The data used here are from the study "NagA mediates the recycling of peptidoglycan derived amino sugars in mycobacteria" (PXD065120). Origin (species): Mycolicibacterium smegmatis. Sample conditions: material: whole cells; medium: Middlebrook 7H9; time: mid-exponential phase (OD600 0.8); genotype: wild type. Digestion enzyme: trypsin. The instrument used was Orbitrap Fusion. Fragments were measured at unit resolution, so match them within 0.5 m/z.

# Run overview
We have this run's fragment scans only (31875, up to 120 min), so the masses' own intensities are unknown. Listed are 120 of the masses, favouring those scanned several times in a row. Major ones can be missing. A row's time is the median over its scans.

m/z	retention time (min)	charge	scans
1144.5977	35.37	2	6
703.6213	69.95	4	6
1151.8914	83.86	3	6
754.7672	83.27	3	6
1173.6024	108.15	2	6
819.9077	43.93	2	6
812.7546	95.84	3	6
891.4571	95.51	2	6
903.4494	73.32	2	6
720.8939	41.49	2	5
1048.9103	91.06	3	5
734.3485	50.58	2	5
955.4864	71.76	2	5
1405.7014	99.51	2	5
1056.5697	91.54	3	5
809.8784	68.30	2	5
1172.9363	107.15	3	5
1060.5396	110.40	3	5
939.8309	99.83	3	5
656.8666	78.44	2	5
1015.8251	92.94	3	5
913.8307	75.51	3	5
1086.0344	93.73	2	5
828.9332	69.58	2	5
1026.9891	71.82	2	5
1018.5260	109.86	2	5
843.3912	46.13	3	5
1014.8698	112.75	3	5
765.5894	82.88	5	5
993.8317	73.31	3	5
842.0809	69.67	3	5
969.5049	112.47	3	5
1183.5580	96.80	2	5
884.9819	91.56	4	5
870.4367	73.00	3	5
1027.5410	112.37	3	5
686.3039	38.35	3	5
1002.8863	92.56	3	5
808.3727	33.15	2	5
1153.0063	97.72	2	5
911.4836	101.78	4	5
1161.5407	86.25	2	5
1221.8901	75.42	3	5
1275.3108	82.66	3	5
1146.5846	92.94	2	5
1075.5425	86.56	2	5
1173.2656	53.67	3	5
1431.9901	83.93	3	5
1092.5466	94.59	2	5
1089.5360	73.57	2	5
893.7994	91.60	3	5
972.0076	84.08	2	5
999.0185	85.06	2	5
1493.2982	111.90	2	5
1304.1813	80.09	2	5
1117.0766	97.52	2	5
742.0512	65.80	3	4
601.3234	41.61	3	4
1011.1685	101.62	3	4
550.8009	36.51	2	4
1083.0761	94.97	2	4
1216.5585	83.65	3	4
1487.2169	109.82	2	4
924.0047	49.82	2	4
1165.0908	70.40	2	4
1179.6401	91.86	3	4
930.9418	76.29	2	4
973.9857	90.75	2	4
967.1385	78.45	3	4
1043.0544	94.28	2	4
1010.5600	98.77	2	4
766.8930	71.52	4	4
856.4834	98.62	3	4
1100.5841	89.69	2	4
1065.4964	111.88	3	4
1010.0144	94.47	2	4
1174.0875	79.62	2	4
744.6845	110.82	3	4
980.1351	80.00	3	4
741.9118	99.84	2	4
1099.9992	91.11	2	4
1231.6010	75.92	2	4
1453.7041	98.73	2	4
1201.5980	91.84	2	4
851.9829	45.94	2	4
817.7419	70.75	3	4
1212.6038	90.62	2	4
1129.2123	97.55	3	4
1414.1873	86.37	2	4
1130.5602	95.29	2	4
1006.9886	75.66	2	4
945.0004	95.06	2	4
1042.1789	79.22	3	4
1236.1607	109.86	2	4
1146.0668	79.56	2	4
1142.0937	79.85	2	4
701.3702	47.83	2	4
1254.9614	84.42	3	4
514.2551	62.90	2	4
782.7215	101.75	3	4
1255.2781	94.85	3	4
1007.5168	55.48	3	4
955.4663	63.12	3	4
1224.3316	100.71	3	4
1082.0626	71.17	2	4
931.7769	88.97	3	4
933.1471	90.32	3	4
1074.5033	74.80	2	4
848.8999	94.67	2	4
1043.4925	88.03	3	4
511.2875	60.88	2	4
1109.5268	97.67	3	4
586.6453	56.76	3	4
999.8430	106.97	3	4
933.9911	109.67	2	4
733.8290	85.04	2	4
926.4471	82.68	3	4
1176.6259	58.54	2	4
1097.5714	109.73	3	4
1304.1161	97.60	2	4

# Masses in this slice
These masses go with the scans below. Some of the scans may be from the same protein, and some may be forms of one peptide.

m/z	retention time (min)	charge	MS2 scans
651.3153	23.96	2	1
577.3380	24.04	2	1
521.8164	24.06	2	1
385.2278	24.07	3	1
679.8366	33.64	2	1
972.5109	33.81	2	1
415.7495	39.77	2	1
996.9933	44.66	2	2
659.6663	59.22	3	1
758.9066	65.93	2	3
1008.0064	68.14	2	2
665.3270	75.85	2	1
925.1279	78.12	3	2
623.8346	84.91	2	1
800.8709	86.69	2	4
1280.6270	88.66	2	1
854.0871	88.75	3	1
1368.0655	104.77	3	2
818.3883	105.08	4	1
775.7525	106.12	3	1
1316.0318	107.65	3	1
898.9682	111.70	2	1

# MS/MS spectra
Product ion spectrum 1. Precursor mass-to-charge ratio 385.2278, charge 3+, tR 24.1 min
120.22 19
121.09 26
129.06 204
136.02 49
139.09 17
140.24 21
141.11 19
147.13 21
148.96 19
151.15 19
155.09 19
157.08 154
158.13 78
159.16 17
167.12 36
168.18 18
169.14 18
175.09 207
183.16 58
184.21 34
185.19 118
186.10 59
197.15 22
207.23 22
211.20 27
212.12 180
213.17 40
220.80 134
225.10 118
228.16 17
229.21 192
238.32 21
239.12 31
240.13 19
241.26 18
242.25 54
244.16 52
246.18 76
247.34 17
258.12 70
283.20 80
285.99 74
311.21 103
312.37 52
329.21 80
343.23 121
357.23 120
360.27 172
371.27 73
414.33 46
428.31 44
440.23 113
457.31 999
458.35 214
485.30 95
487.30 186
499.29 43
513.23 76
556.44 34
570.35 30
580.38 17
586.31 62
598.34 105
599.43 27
Proposed peptides:
1. LKEAGVVPNAR (prob. 0.99)
What each peak is:
| m/z | ion |
|---|---|
| 157.08 | y1-H2O |
| 175.09 | y1 |
| 225.10 | b2-NH3 |
| 229.21 | y2-NH3 or y4 2+ |
| 242.25 | b2 |
| 246.18 | y2 |
| 343.23 | a3 or y3-NH3 |
| 360.27 | y3 |
| 371.27 | b3 |
| 440.23 | y4-NH3 |
| 457.31 | y4 |
| 458.35 | y4 isotope |
| 499.29 | b5 |
| 556.44 | y5 |
| 598.34 | b6 |
| 599.43 | b6 isotope |

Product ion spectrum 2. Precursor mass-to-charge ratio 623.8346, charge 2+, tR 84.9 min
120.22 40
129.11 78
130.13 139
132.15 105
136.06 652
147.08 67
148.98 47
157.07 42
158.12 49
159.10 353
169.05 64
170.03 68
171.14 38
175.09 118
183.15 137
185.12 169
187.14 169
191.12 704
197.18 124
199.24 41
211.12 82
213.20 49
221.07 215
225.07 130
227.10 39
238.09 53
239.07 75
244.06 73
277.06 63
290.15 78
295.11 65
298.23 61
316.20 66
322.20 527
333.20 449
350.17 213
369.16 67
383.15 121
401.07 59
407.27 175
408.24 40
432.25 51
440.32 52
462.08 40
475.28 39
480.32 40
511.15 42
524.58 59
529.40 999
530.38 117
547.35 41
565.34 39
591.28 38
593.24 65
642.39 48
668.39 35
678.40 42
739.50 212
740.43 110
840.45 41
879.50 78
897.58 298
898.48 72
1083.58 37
Proposed peptides:
1. YWGTPIPVWK (prob. 0.99)
What each peak is:
| m/z | ion |
|---|---|
| 129.11 | y1-H2O |
| 130.13 | y1-NH3 |
| 147.08 | y1 |
| 159.10 | immonium W |
| 316.20 | y2-NH3 |
| 322.20 | a2 |
| 333.20 | y2 |
| 350.17 | b2 |
| 407.27 | b3 |
| 408.24 | b3 isotope |
| 432.25 | y3 |
| 480.32 | a4 |
| 529.40 | y4 |
| 530.38 | y4 isotope |
| 642.39 | y5 |
| 739.50 | y6 |
| 740.43 | y6 isotope |
| 840.45 | y7 |
| 879.50 | y8-H2O |
| 897.58 | y8 |
| 898.48 | y8 isotope |

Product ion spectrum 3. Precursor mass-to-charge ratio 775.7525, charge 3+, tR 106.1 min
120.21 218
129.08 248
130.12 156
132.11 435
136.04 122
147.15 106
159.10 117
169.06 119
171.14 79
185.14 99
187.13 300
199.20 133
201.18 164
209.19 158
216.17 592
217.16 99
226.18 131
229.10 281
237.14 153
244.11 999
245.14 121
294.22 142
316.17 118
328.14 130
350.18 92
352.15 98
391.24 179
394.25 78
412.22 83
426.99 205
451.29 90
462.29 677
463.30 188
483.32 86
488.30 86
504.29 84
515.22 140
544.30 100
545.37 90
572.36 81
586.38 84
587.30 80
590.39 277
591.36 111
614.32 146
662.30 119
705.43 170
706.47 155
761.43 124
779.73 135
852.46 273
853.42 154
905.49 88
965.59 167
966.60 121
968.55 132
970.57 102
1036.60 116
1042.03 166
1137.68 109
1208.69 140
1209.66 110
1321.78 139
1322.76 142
Proposed peptides:
1. GWFYTLHVLATALFDKPAFK (prob. 0.99)
What each peak is:
| m/z | ion |
|---|---|
| 120.21 | immonium F |
| 136.04 | immonium Y |
| 147.15 | y1 |
| 159.10 | immonium W |
| 216.17 | a2 |
| 226.18 | b2-H2O |
| 244.11 | b2 |
| 294.22 | y2 |
| 391.24 | b3 |
| 426.99 | y7 2+ |
| 462.29 | y4 |
| 463.30 | y4 isotope |
| 483.32 | y8 2+ |
| 572.36 | y5-H2O |
| 590.39 | y5 |
| 591.36 | y5 isotope |
| 705.43 | y6 |
| 779.73 | y14 2+ |
| 852.46 | y7 |
| 853.42 | y7 isotope |
| 905.49 | b7 |
| 965.59 | y8 |
| 966.60 | y8 isotope |
| 1036.60 | y9 |
| 1137.68 | y10 |
| 1208.69 | y11 |
| 1209.66 | y11 isotope |
| 1321.78 | y12 |
| 1322.76 | y12 isotope |

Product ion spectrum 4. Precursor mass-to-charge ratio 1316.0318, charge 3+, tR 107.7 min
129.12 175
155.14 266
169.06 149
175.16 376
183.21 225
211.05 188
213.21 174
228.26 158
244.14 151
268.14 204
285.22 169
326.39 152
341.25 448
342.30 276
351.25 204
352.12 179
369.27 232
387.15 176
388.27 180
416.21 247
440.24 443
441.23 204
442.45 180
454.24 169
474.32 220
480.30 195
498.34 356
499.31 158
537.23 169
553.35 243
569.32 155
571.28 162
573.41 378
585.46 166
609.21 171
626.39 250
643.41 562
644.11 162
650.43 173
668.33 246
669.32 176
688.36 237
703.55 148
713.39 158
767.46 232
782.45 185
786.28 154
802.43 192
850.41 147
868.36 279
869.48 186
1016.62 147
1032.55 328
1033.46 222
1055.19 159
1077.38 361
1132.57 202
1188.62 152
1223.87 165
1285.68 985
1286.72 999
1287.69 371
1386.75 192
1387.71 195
Proposed peptides:
1. LVQVLDNPTTSPFGNPIPGLTELGVTPGVNTEDVSLVR (prob. 0.90)
What each peak is:
| m/z | ion |
|---|---|
| 175.16 | y1 |
| 213.21 | b2 |
| 341.25 | b3 |
| 369.27 | y3-H2O |
| 387.15 | y3 |
| 440.24 | b4 |
| 474.32 | y4 |
| 553.35 | b5 |
| 573.41 | y5 |
| 643.41 | y12 2+ |
| 650.43 | b6-H2O |
| 668.33 | b6 |
| 688.36 | y6 |
| 782.45 | b7 |
| 1032.55 | y9 |
| 1033.46 | y9 isotope |
| 1077.38 | y21 2+ |
| 1188.62 | y11 |
| 1285.68 | y12 |
| 1286.72 | y12 isotope |
| 1386.75 | y13 |
| 1387.71 | y13 isotope |

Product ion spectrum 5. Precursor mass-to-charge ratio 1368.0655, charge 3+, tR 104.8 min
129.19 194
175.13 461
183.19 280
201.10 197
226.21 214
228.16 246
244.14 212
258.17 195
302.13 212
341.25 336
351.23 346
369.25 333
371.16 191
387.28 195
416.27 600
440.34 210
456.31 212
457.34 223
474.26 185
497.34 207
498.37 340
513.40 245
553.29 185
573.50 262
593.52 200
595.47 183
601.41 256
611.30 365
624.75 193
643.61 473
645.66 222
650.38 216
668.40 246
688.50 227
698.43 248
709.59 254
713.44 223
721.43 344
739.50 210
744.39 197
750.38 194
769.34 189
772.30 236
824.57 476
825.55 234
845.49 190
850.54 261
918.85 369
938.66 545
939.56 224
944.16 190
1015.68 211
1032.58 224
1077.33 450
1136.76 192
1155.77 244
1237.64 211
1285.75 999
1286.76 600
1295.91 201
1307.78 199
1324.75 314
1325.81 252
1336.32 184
Compared with scan 4, this peptide measures about 156.10 Da heavier. Shared peaks include that scan's y3, y4, y5, y6, y9, y12, y12 2+ and y21 2+. Shifted by that mass: that scan's b2 to 369.25 (b3 here), b3 to 497.34 (b4 here), b5 to 709.59 (b6 here), b6 to 824.57 (b7 here), b7 to 938.66 (b8 here).
Proposed peptides:
1. RLVQVLDNPTTSPFGNPIPGLTELGVTPGVNTEDVSLVR (prob. 0.90)
What each peak is:
| m/z | ion |
|---|---|
| 129.19 | a1 |
| 175.13 | y1 |
| 341.25 | a3 |
| 351.23 | b3-H2O |
| 369.25 | b3 |
| 387.28 | y3 |
| 456.31 | y4-H2O |
| 457.34 | y4-NH3 |
| 474.26 | y4 |
| 497.34 | b4 |
| 573.50 | y5 |
| 643.61 | y12 2+ |
| 688.50 | y6 |
| 709.59 | b6 |
| 824.57 | b7 |
| 825.55 | b7 isotope |
| 918.85 | y8 or b17 2+ |
| 938.66 | b8 |
| 939.56 | b8 isotope |
| 1032.58 | y9 |
| 1077.33 | y21 2+ |
| 1136.76 | b10 |
| 1237.64 | b11 |
| 1285.75 | y12 |
| 1286.76 | y12 isotope |
| 1307.78 | b12-NH3 |
| 1324.75 | b12 |
| 1325.81 | b12 isotope |

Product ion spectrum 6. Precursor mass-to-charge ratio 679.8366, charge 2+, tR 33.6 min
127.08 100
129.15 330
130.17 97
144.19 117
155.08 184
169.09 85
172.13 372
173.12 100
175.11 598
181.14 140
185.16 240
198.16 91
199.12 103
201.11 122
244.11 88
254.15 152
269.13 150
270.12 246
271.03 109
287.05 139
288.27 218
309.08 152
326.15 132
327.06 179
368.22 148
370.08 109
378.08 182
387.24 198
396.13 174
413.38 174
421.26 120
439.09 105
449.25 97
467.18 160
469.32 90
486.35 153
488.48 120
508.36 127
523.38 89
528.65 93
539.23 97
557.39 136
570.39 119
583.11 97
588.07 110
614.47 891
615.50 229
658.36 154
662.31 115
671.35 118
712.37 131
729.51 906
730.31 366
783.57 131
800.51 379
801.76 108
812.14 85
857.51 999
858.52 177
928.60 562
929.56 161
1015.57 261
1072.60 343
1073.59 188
Proposed peptides:
1. NGDGSAGAN[+0.9840]GAVVLR (prob. 0.98)
What each peak is:
| m/z | ion |
|---|---|
| 144.19 | a2 |
| 155.08 | b2-NH3 |
| 172.13 | b2 |
| 175.11 | y1 |
| 269.13 | b3-H2O |
| 270.12 | b3-NH3 |
| 287.05 | b3 |
| 288.27 | y2 |
| 326.15 | b4-H2O |
| 327.06 | b4-NH3 |
| 387.24 | y3 |
| 469.32 | y4-NH3 |
| 486.35 | y4 |
| 508.36 | y11 2+ |
| 557.39 | y5 |
| 614.47 | y6 |
| 615.50 | y6 isotope |
| 729.51 | y7 |
| 800.51 | y8 |
| 857.51 | y9 |
| 858.52 | y9 isotope |
| 928.60 | y10 |
| 929.56 | y10 isotope |
| 1015.57 | y11 |
| 1072.60 | y12 |
| 1073.59 | y12 isotope |

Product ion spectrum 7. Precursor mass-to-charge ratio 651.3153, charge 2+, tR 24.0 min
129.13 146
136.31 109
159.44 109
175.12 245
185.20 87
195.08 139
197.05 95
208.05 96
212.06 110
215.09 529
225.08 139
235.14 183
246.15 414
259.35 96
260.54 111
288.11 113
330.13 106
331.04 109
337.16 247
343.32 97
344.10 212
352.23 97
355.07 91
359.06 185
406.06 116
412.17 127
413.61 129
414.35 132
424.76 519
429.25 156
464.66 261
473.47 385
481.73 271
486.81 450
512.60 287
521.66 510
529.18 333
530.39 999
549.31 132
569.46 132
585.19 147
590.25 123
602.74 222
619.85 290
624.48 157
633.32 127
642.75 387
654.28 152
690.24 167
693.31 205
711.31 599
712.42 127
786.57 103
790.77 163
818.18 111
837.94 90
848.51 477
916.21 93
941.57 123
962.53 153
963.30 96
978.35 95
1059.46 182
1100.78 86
Proposed peptides:
1. ELPNHGSSTGFR (prob. 0.99)
What each peak is:
| m/z | ion |
|---|---|
| 175.12 | y1 |
| 215.09 | a2 |
| 225.08 | b2-H2O |
| 424.76 | y8 2+ |
| 530.39 | y10 2+ |
| 549.31 | y5-H2O |
| 642.75 | precursor-H2O 2+ |
| 654.28 | y6 |
| 693.31 | y7-H2O |
| 711.31 | y7 |
| 712.42 | y7 isotope |
| 848.51 | y8 |
| 962.53 | y9 or b10-H2O |
| 1059.46 | y10 |

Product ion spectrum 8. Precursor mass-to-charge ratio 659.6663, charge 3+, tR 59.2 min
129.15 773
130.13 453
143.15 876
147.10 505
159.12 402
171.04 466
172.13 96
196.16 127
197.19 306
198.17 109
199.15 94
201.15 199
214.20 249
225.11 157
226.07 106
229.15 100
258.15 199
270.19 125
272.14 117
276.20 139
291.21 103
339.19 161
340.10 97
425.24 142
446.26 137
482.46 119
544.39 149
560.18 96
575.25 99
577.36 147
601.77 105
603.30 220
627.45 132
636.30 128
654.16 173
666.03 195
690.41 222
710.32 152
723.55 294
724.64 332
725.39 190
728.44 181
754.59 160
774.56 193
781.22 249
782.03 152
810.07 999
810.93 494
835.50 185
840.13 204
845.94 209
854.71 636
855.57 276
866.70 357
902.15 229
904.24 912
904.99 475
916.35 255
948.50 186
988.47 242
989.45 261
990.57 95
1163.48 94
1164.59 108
Proposed peptides:
1. QLDITDKSQIEEMGIEK (prob. 0.99)
What each peak is:
| m/z | ion |
|---|---|
| 129.15 | y1-H2O |
| 147.10 | y1 |
| 214.20 | a2 |
| 225.11 | b2-NH3 |
| 258.15 | y2-H2O |
| 276.20 | y2 |
| 339.19 | b3-H2O |
| 446.26 | y4 |
| 560.18 | y5-NH3 |
| 577.36 | y5 |
| 627.45 | b11-H2O 2+ |
| 636.30 | b11 2+ |
| 754.59 | y13 2+ |
| 835.50 | y7 |
| 948.50 | y8 |
| 1163.48 | y10 |

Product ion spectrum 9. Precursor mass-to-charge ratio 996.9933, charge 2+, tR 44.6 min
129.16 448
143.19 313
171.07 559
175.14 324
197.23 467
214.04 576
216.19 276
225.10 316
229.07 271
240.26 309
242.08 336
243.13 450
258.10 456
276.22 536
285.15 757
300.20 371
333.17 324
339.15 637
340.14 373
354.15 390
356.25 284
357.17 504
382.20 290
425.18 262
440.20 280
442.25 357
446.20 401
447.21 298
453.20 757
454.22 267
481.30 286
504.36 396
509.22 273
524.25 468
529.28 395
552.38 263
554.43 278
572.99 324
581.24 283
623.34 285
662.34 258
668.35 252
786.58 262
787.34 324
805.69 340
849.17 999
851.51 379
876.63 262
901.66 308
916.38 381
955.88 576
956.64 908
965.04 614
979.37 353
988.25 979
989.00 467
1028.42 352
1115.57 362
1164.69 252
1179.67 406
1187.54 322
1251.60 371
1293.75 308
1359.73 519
Against scan 8, this peptide measures about 15.99 Da heavier. Shared peaks include scan 8's y2 and y4. Shifted by that mass: that scan's y7 to 851.51, y10 to 1179.67.
Proposed peptides:
1. QLDITDKSQIEEM[+15.9949]GIEK (prob. 0.90)
What each peak is:
| m/z | ion |
|---|---|
| 129.16 | y1-H2O |
| 214.04 | a2 |
| 225.10 | b2-NH3 |
| 242.08 | b2 |
| 276.22 | y2 |
| 339.15 | b3-H2O |
| 357.17 | b3 |
| 446.20 | y4 |
| 453.20 | b4-NH3 |
| 454.22 | b4-NH3 isotope |
| 554.43 | b5-NH3 |
| 581.24 | y10-H2O 2+ |
| 668.35 | b6-H2O |
| 786.58 | a7 |
| 851.51 | y7 |
| 876.63 | y15 2+ |
| 901.66 | b8 |
| 988.25 | precursor-H2O 2+ |
| 1179.67 | y10 |

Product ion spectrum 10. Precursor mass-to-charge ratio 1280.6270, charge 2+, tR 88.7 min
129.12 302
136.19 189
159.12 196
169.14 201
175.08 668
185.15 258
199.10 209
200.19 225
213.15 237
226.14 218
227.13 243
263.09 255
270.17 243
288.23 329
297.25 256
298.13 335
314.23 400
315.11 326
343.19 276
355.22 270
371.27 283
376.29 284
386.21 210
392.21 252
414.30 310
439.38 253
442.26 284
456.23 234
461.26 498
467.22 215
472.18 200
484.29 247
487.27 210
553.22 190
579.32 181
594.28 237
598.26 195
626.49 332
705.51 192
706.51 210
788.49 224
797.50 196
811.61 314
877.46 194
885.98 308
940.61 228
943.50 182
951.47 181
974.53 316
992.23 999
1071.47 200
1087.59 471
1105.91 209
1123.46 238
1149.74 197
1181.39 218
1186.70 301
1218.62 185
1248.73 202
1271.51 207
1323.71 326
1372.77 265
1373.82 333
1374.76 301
Proposed peptides:
1. FDESVPDYVGQHVFEANPQIIR (prob. 0.99)
What each peak is:
| m/z | ion |
|---|---|
| 136.19 | immonium Y |
| 175.08 | y1 |
| 263.09 | b2 |
| 270.17 | y2-H2O |
| 288.23 | y2 |
| 392.21 | b3 |
| 461.26 | b4-H2O |
| 626.49 | y5 |
| 811.61 | y7 |
| 885.98 | y15 2+ |
| 940.61 | y8 |
| 943.50 | y16 2+ |
| 992.23 | y17 2+ |
| 1087.59 | y9 |
| 1149.74 | y20 2+ |
| 1186.70 | y10 |
| 1271.51 | precursor-H2O 2+ |
| 1323.71 | y11 |

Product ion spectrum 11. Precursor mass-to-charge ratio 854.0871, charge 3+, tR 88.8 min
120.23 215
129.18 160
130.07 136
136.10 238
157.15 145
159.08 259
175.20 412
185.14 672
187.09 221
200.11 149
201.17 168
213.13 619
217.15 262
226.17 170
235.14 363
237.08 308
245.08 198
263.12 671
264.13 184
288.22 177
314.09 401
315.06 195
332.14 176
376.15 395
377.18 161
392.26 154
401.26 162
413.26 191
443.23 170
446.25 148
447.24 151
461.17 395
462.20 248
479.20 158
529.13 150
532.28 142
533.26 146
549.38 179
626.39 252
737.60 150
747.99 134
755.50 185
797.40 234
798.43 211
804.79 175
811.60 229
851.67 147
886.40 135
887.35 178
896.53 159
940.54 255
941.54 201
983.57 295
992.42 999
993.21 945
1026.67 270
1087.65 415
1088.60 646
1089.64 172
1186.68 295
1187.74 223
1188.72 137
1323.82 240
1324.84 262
Same neutral mass as scan 10, at another charge and at about the same time. The peaks in common include that scan's y5, y7, y8, y9, y10, y11, y15 2+ and y17 2+.
Proposed peptides:
1. FDESVPDYVGQHVFEANPQIIR (prob. 0.99)
What each peak is:
| m/z | ion |
|---|---|
| 136.10 | immonium Y |
| 157.15 | y1-H2O |
| 175.20 | y1 |
| 201.17 | y3 2+ |
| 235.14 | a2 |
| 245.08 | b2-H2O |
| 263.12 | b2 |
| 288.22 | y2 |
| 392.26 | b3 |
| 401.26 | y3 |
| 461.17 | b4-H2O |
| 479.20 | b4 |
| 626.39 | y5 |
| 737.60 | b13 2+ |
| 804.79 | y14 2+ |
| 811.60 | y7 |
| 886.40 | y15 2+ |
| 940.54 | y8 |
| 992.42 | y17 2+ |
| 1087.65 | y9 |
| 1186.68 | y10 |
| 1187.74 | y10 isotope |
| 1323.82 | y11 |

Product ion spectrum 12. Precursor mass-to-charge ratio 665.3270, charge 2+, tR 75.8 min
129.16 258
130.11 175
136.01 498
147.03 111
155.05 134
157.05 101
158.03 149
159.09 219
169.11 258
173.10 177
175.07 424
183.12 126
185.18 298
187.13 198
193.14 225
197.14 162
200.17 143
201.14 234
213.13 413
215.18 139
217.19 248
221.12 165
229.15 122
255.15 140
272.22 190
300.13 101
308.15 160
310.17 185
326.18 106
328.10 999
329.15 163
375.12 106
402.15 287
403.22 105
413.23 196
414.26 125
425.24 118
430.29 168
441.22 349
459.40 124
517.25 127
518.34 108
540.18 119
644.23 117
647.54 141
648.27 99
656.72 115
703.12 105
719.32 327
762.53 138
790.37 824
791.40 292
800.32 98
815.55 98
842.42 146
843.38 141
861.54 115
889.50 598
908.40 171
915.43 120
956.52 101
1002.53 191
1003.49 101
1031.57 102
Proposed peptides:
1. DPDLVAAMDQVR (prob. 0.99)
What each peak is:
| m/z | ion |
|---|---|
| 175.07 | y1 |
| 185.18 | a2 |
| 213.13 | b2 |
| 300.13 | a3 |
| 310.17 | b3-H2O |
| 328.10 | b3 |
| 402.15 | y3 |
| 403.22 | y3 isotope |
| 413.23 | a4 |
| 441.22 | b4 |
| 517.25 | y4 |
| 540.18 | b5 |
| 648.27 | y5 |
| 719.32 | y6 |
| 790.37 | y7 |
| 791.40 | y7 isotope |
| 889.50 | y8 |
| 1002.53 | y9 |
| 1003.49 | y9 isotope |

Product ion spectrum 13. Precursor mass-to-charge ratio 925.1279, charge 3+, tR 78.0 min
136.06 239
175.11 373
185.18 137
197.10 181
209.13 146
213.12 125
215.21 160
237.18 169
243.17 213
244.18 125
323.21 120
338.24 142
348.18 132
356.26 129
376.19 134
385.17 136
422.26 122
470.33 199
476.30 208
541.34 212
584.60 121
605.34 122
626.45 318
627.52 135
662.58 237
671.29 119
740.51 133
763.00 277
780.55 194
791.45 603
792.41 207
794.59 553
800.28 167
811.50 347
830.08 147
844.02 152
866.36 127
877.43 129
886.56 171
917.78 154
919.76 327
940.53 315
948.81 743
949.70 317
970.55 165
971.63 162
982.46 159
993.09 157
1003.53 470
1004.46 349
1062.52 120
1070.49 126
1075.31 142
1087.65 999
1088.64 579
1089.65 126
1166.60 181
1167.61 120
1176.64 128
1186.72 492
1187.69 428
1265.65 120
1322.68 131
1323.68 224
Against scan 11, the neutral mass is about 213.12 Da heavier. The peaks in common include that scan's y1, y5, y7, y8, y9, y10 and y11. Shifted by that mass, divided by the ion's charge: scan 11's b2 to 476.30 (b4 here), b3 to 605.34 (b5 here), b13 2+ to 844.02 (b15 2+ here).
Proposed peptides:
1. GRFDESVPDYVGQHVFEANPQIIR (prob. 0.99)
What each peak is:
| m/z | ion |
|---|---|
| 136.06 | immonium Y |
| 175.11 | y1 |
| 476.30 | b4 |
| 605.34 | b5 |
| 626.45 | y5 |
| 627.52 | y5 isotope |
| 662.58 | y11 2+ |
| 740.51 | y6 |
| 791.45 | b7 |
| 792.41 | b7 isotope |
| 794.59 | b14 2+ |
| 811.50 | y7 |
| 844.02 | b15 2+ |
| 917.78 | b16 2+ |
| 940.53 | y8 |
| 1003.53 | b9 |
| 1004.46 | b9 isotope |
| 1087.65 | y9 |
| 1088.64 | y9 isotope |
| 1166.60 | b10 |
| 1167.61 | b10 isotope |
| 1186.72 | y10 |
| 1187.69 | y10 isotope |
| 1265.65 | b11 |
| 1322.68 | b12 |
| 1323.68 | y11 |

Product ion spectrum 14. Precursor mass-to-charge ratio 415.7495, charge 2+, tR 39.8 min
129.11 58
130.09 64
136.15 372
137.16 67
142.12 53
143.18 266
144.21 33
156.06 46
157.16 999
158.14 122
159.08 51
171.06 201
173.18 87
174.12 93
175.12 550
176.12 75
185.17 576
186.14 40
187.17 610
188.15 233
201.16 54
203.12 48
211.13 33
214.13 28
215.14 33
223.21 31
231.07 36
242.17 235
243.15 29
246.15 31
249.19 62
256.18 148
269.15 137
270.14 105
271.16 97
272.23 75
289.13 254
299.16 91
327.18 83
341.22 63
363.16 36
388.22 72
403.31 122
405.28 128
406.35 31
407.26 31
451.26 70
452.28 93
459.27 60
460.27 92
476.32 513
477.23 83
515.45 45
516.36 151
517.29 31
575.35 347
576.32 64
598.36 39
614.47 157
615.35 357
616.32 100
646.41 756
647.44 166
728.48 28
Proposed peptides:
1. ALAVAVMR (prob. 0.99)
What each peak is:
| m/z | ion |
|---|---|
| 157.16 | a2 or y1-H2O |
| 175.12 | y1 |
| 185.17 | b2 |
| 256.18 | b3 |
| 289.13 | y2-NH3 |
| 388.22 | y3-NH3 |
| 405.28 | y3 |
| 406.35 | y3 isotope |
| 459.27 | y4-NH3 |
| 476.32 | y4 |
| 477.23 | y4 isotope |
| 575.35 | y5 |
| 576.32 | y5 isotope |
| 646.41 | y6 |
| 647.44 | y6 isotope |

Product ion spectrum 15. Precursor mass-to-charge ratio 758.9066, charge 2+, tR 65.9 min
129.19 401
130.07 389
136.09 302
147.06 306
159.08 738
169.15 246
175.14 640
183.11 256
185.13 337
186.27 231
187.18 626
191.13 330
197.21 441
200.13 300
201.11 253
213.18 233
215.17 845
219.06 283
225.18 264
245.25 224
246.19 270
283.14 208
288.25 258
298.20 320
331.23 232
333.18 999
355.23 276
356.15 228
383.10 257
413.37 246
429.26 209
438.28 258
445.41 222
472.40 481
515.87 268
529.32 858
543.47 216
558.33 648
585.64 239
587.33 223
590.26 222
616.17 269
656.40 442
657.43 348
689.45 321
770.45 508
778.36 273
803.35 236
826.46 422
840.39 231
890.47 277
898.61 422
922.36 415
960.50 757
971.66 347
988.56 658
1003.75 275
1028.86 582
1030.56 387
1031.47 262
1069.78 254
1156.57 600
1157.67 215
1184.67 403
Compared with scan 2, the neutral mass is about 270.14 Da heavier. Recurring here: that scan's y1, y2, y4 and y7.
Proposed peptides:
1. NRYWGTPIPVWK (prob. 0.99)
What each peak is:
| m/z | ion |
|---|---|
| 129.19 | y1-H2O |
| 136.09 | immonium Y |
| 147.06 | y1 |
| 159.08 | immonium W |
| 333.18 | y2 |
| 438.28 | b7 2+ |
| 529.32 | y4 |
| 543.47 | b9 2+ |
| 778.36 | b6 |
| 840.39 | y7 |
| 988.56 | b8 |
| 1184.67 | b10 |

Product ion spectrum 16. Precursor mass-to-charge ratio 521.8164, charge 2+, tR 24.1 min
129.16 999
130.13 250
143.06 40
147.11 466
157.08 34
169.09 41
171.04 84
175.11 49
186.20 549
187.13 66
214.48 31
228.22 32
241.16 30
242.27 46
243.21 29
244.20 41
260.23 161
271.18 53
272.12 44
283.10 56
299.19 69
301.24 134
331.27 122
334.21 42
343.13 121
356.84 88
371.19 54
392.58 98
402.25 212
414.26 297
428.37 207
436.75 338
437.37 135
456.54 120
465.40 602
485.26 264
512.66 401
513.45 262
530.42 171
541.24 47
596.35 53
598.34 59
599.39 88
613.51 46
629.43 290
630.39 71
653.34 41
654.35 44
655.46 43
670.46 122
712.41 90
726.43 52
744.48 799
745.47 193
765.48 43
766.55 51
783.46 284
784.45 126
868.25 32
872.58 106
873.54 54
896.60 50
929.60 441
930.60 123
Proposed peptides:
1. IGKDVQAAIK (prob. 0.99)
What each peak is:
| m/z | ion |
|---|---|
| 129.16 | y1-H2O |
| 143.06 | a2 |
| 147.11 | y1 |
| 171.04 | b2 |
| 242.27 | y2-H2O |
| 260.23 | y2 |
| 271.18 | a3 |
| 299.19 | b3 |
| 331.27 | y3 |
| 356.84 | b7 2+ |
| 402.25 | y4 |
| 414.26 | b4 |
| 436.75 | y8 2+ |
| 465.40 | y9 2+ |
| 512.66 | precursor-H2O 2+ |
| 530.42 | y5 |
| 629.43 | y6 |
| 630.39 | y6 isotope |
| 712.41 | b7 |
| 726.43 | y7-H2O |
| 744.48 | y7 |
| 745.47 | y7 isotope |
| 765.48 | b8-H2O |
| 766.55 | b8-NH3 |
| 783.46 | b8 |
| 784.45 | b8 isotope |
| 872.58 | y8 |
| 873.54 | y8 isotope |
| 896.60 | b9 |
| 929.60 | y9 |
| 930.60 | y9 isotope |

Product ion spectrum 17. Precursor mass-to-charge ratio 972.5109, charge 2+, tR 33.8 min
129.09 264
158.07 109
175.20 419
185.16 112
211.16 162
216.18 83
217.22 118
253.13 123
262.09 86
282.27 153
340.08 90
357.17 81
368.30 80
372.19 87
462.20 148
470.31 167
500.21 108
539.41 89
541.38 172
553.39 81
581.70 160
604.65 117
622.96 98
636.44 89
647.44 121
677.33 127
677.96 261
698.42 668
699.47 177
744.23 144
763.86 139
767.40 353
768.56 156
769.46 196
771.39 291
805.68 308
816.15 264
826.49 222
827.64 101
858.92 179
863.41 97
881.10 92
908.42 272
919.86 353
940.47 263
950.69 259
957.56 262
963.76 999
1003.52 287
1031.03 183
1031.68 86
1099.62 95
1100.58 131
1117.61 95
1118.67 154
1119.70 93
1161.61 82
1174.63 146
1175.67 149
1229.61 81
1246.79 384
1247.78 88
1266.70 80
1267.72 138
Proposed peptides:
1. IAERLDQSGPTVSQTVSR (prob. 0.99)
What each peak is:
| m/z | ion |
|---|---|
| 175.20 | y1 |
| 185.16 | b2 |
| 262.09 | y2 |
| 462.20 | y4 |
| 470.31 | b4 |
| 677.33 | y6 |
| 698.42 | b6 |
| 699.47 | b6 isotope |
| 816.15 | y15 2+ |
| 826.49 | b7 |
| 827.64 | b7 isotope |
| 957.56 | y9-NH3 |
| 963.76 | precursor-H2O 2+ |
| 1031.68 | y10 |
| 1100.58 | y11-H2O |
| 1118.67 | y11 |
| 1119.70 | y11 isotope |
| 1229.61 | y12-NH3 |
| 1246.79 | y12 |
| 1247.78 | y12 isotope |
| 1267.72 | b12 |

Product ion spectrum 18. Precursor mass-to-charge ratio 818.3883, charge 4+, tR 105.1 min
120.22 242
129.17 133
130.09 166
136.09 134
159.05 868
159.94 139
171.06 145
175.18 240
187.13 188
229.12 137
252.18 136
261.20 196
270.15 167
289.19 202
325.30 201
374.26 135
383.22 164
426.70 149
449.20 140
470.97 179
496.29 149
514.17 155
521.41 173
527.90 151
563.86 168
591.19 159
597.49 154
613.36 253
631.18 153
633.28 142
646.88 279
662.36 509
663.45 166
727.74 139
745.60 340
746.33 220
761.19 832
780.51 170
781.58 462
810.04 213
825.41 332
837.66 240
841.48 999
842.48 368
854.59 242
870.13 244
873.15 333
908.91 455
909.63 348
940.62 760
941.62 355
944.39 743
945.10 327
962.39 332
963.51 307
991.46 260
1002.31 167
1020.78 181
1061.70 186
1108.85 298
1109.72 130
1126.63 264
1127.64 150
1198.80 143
Proposed peptides:
1. RIEDVLDVWFDSGSMPYAQVHYPFENR (prob. 0.99)
What each peak is:
| m/z | ion |
|---|---|
| 120.22 | immonium F |
| 129.17 | a1 |
| 136.09 | immonium Y |
| 159.05 | immonium W |
| 175.18 | y1 |
| 252.18 | b2-H2O |
| 270.15 | b2 |
| 289.19 | y2 |
| 470.97 | b8 2+ |
| 496.29 | b4-H2O |
| 514.17 | b4 |
| 563.86 | b9 2+ |
| 613.36 | b5 |
| 662.36 | y5 |
| 663.45 | y5 isotope |
| 761.19 | y12 2+ |
| 825.41 | y6 |
| 841.48 | b7 |
| 842.48 | b7 isotope |
| 870.13 | y14 2+ |
| 940.62 | b8 |
| 941.62 | b8 isotope |
| 962.39 | y7 |
| 1126.63 | b9 |
| 1127.64 | b9 isotope |

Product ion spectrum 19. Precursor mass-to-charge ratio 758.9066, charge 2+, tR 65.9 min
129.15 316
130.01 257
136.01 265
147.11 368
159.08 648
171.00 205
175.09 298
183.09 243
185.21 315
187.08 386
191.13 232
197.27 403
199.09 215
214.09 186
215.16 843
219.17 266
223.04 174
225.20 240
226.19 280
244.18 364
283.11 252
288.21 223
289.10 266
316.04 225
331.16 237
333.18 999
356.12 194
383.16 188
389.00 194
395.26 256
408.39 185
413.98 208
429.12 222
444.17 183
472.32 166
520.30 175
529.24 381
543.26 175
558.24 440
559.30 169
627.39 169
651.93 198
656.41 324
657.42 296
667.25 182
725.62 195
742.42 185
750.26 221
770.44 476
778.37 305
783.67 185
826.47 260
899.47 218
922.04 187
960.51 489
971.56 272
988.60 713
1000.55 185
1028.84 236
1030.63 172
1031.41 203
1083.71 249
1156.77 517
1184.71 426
The same precursor as scan 15 and at about the same time. Shared peaks include that scan's b6, b8, b10, y1, y2 and y4.
Proposed peptides:
1. NRYWGTPIPVWK (prob. 0.99)
What each peak is:
| m/z | ion |
|---|---|
| 129.15 | y1-H2O |
| 136.01 | immonium Y |
| 147.11 | y1 |
| 159.08 | immonium W |
| 333.18 | y2 |
| 529.24 | y4 |
| 778.37 | b6 |
| 971.56 | b8-NH3 |
| 988.60 | b8 |
| 1083.71 | y9 |
| 1184.71 | b10 |

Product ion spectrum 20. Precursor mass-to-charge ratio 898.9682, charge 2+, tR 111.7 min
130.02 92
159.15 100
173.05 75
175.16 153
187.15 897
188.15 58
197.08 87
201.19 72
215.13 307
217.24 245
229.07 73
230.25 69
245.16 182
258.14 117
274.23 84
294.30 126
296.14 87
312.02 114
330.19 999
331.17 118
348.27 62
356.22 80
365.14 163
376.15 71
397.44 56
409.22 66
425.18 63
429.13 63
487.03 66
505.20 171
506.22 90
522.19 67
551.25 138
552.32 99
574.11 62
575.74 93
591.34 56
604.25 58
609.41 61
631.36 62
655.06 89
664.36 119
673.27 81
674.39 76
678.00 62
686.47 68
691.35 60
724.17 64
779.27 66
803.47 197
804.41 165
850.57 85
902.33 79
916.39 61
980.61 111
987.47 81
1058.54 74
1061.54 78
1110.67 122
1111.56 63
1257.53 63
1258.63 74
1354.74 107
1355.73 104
Proposed peptides:
1. TLDLPFMESVIWAFK (prob. 0.99)
What each peak is:
| m/z | ion |
|---|---|
| 130.02 | y1-NH3 |
| 159.15 | immonium W |
| 187.15 | a2 |
| 197.08 | b2-H2O |
| 215.13 | b2 |
| 294.30 | y2 |
| 312.02 | b3-H2O |
| 330.19 | b3 |
| 348.27 | y3-NH3 |
| 365.14 | y3 |
| 425.18 | b4-H2O |
| 522.19 | b5-H2O |
| 551.25 | y4 |
| 664.36 | y5 |
| 678.00 | y11 2+ |
| 850.57 | y7 |
| 1110.67 | y9 |
| 1111.56 | y9 isotope |
| 1257.53 | y10 |
| 1354.74 | y11 |
| 1355.73 | y11 isotope |

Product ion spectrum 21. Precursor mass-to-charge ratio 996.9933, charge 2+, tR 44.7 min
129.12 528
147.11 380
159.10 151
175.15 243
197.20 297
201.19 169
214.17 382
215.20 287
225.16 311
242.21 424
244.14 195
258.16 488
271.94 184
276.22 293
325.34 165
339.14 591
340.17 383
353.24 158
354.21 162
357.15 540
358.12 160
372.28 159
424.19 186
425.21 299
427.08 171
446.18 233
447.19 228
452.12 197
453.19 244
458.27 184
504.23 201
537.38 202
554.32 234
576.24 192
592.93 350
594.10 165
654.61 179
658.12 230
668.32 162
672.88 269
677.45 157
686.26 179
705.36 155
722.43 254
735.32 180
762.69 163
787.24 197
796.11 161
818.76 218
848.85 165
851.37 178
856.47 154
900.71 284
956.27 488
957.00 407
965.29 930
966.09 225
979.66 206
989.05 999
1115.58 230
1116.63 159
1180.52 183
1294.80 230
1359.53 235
Same precursor as scan 9 and at about the same time. Shared peaks include scan 9's b2, b3, y2, y4 and y7.
Proposed peptides:
1. QLDITDKSQIEEM[+15.9949]GIEK (prob. 0.99)
What each peak is:
| m/z | ion |
|---|---|
| 129.12 | y1-H2O |
| 147.11 | y1 |
| 214.17 | a2 |
| 225.16 | b2-NH3 |
| 242.21 | b2 |
| 258.16 | y2-H2O |
| 276.22 | y2 |
| 339.14 | b3-H2O |
| 357.15 | b3 |
| 358.12 | b3 isotope |
| 372.28 | y3-NH3 |
| 446.18 | y4 |
| 453.19 | b4-NH3 |
| 554.32 | b5-NH3 |
| 576.24 | y5-NH3 |
| 654.61 | y11 2+ |
| 668.32 | b6-H2O |
| 686.26 | b6 |
| 705.36 | y6-NH3 |
| 722.43 | y6 |
| 762.69 | y13 2+ |
| 851.37 | y7 |

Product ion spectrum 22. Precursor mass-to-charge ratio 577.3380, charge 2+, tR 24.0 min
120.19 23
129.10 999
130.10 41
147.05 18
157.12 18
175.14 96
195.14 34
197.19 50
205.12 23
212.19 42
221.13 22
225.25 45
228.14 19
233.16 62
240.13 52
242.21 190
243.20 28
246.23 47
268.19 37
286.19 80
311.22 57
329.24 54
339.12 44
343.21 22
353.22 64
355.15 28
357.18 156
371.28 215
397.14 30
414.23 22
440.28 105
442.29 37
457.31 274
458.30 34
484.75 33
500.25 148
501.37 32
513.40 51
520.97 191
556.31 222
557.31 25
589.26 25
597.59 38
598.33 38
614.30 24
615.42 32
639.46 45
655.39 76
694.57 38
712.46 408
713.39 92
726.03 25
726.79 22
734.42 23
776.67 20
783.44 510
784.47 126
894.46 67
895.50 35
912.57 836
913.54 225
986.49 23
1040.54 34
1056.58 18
Same neutral mass as scan 1, in a different charge state and at about the same time. The peaks in common include scan 1's b2, b3, b6, y1, y2, y4 and y5.
Proposed peptides:
1. LKEAGVVPNAR (prob. 0.99)
What each peak is:
| m/z | ion |
|---|---|
| 157.12 | y1-H2O |
| 175.14 | y1 |
| 225.25 | b2-NH3 |
| 228.14 | y2-H2O |
| 242.21 | b2 |
| 246.23 | y2 |
| 353.22 | b3-H2O |
| 357.18 | y7 2+ |
| 371.28 | b3 |
| 414.23 | a4 |
| 440.28 | y4-NH3 |
| 442.29 | b4 |
| 457.31 | y4 |
| 458.30 | y4 isotope |
| 520.97 | y10 2+ |
| 556.31 | y5 |
| 557.31 | y5 isotope |
| 598.33 | b6 |
| 655.39 | y6 |
| 712.46 | y7 |
| 713.39 | y7 isotope |
| 783.44 | y8 |
| 784.47 | y8 isotope |
| 894.46 | y9-H2O |
| 912.57 | y9 |
| 913.54 | y9 isotope |
| 1040.54 | y10 |

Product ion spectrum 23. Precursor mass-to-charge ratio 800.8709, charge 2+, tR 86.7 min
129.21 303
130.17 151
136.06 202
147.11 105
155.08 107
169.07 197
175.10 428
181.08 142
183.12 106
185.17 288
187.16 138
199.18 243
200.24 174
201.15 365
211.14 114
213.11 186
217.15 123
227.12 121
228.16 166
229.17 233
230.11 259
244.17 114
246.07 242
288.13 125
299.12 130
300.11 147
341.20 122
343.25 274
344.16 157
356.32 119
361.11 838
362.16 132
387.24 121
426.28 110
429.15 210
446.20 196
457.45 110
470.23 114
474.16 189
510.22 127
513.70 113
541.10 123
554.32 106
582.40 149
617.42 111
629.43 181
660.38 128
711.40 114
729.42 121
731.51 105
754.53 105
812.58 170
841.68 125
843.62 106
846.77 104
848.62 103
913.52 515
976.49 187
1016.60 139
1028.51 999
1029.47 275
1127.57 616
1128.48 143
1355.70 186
Proposed peptides:
1. MNDLVDTTEMYLR (prob. 0.99)
What each peak is:
| m/z | ion |
|---|---|
| 136.06 | immonium Y |
| 175.10 | y1 |
| 228.16 | b2-H2O |
| 229.17 | b2-NH3 |
| 246.07 | b2 |
| 288.13 | y2 |
| 361.11 | b3 |
| 362.16 | b3 isotope |
| 446.20 | a4 |
| 457.45 | y7 2+ |
| 474.16 | b4 |
| 582.40 | y4 |
| 711.40 | y5 |
| 913.52 | y7 |
| 1028.51 | y8 |
| 1029.47 | y8 isotope |
| 1127.57 | y9 |
| 1128.48 | y9 isotope |
| 1355.70 | y11 |

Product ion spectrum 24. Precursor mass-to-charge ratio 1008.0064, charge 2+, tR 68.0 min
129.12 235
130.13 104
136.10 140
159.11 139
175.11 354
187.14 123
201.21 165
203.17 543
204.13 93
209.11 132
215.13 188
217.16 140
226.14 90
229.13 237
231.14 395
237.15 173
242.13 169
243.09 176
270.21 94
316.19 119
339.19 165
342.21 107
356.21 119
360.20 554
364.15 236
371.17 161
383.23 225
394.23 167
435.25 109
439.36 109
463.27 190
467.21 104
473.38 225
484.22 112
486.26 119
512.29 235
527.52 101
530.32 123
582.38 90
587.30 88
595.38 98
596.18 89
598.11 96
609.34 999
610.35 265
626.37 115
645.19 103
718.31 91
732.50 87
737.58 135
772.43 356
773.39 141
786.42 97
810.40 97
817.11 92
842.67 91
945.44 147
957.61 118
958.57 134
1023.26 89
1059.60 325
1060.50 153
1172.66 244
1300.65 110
Proposed peptides:
1. MVELNQQITWYPEHVK (prob. 0.99)
What each peak is:
| m/z | ion |
|---|---|
| 129.12 | y1-H2O |
| 136.10 | immonium Y |
| 159.11 | immonium W |
| 203.17 | a2 |
| 231.14 | b2 |
| 342.21 | b3-H2O |
| 360.20 | b3 |
| 383.23 | y3 |
| 473.38 | b4 |
| 512.29 | y4 |
| 530.32 | y8 2+ |
| 587.30 | b5 |
| 609.34 | y5 |
| 610.35 | y5 isotope |
| 772.43 | y6 |
| 773.39 | y6 isotope |
| 958.57 | y7 |
| 1059.60 | y8 |
| 1060.50 | y8 isotope |
| 1172.66 | y9 |
| 1300.65 | y10 |

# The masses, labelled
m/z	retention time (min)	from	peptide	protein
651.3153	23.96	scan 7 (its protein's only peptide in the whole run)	ELPNHGSSTGFR	SnoaL-like domain-containing protein (A0R741) (rests on one peptide)
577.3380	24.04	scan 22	LKEAGVVPNAR	ideR
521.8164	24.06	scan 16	IGKDVQAAIK	ileS
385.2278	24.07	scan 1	LKEAGVVPNAR	ideR
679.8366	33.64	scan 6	NGDGSAGAN[+0.9840]GAVVLR	ileS
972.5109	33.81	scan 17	IAERLDQSGPTVSQTVSR	ideR
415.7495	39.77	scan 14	ALAVAVMR	ideR
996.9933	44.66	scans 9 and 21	QLDITDKSQIEEM[+15.9949]GIEK	ileS
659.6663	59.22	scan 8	QLDITDKSQIEEMGIEK	ileS
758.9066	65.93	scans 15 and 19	NRYWGTPIPVWK	ileS
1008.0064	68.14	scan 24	MVELNQQITWYPEHVK	ileS
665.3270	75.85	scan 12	DPDLVAAMDQVR	ileS
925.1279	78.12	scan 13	GRFDESVPDYVGQHVFEANPQIIR	ileS
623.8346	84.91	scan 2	YWGTPIPVWK	ileS
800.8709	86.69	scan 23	MNDLVDTTEMYLR	ideR
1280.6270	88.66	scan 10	FDESVPDYVGQHVFEANPQIIR	ileS
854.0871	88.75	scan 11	FDESVPDYVGQHVFEANPQIIR	ileS
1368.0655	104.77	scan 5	RLVQVLDNPTTSPFGNPIPGLTELGVTPGVNTEDVSLVR	ideR
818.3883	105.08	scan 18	RIEDVLDVWFDSGSMPYAQVHYPFENR	ileS
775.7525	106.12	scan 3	GWFYTLHVLATALFDKPAFK	ileS
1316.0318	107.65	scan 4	LVQVLDNPTTSPFGNPIPGLTELGVTPGVNTEDVSLVR	ideR
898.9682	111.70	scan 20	TLDLPFMESVIWAFK	ileS

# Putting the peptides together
- Scans 1, 4, 5, 14, 17, 22 and 23: 6 peptides of Iron-dependent repressor IdeR (ideR, I7G7B5). These scans cover residues 1-13, 30-47, 70-77, 115-153 and 184-194 of its 230 residues.
- Scans 2, 3, 6, 8, 9, 10, 11, 12, 13, 15, 16, 18, 19, 20, 21 and 24: 12 peptides of Isoleucine--tRNA ligase (ileS, A0QX46). These scans cover residues 100-116, 151-165, 355-378, 382-396, 433-448, 467-478, 531-557, 584-603, 806-817 and 892-901 of its 1040 residues.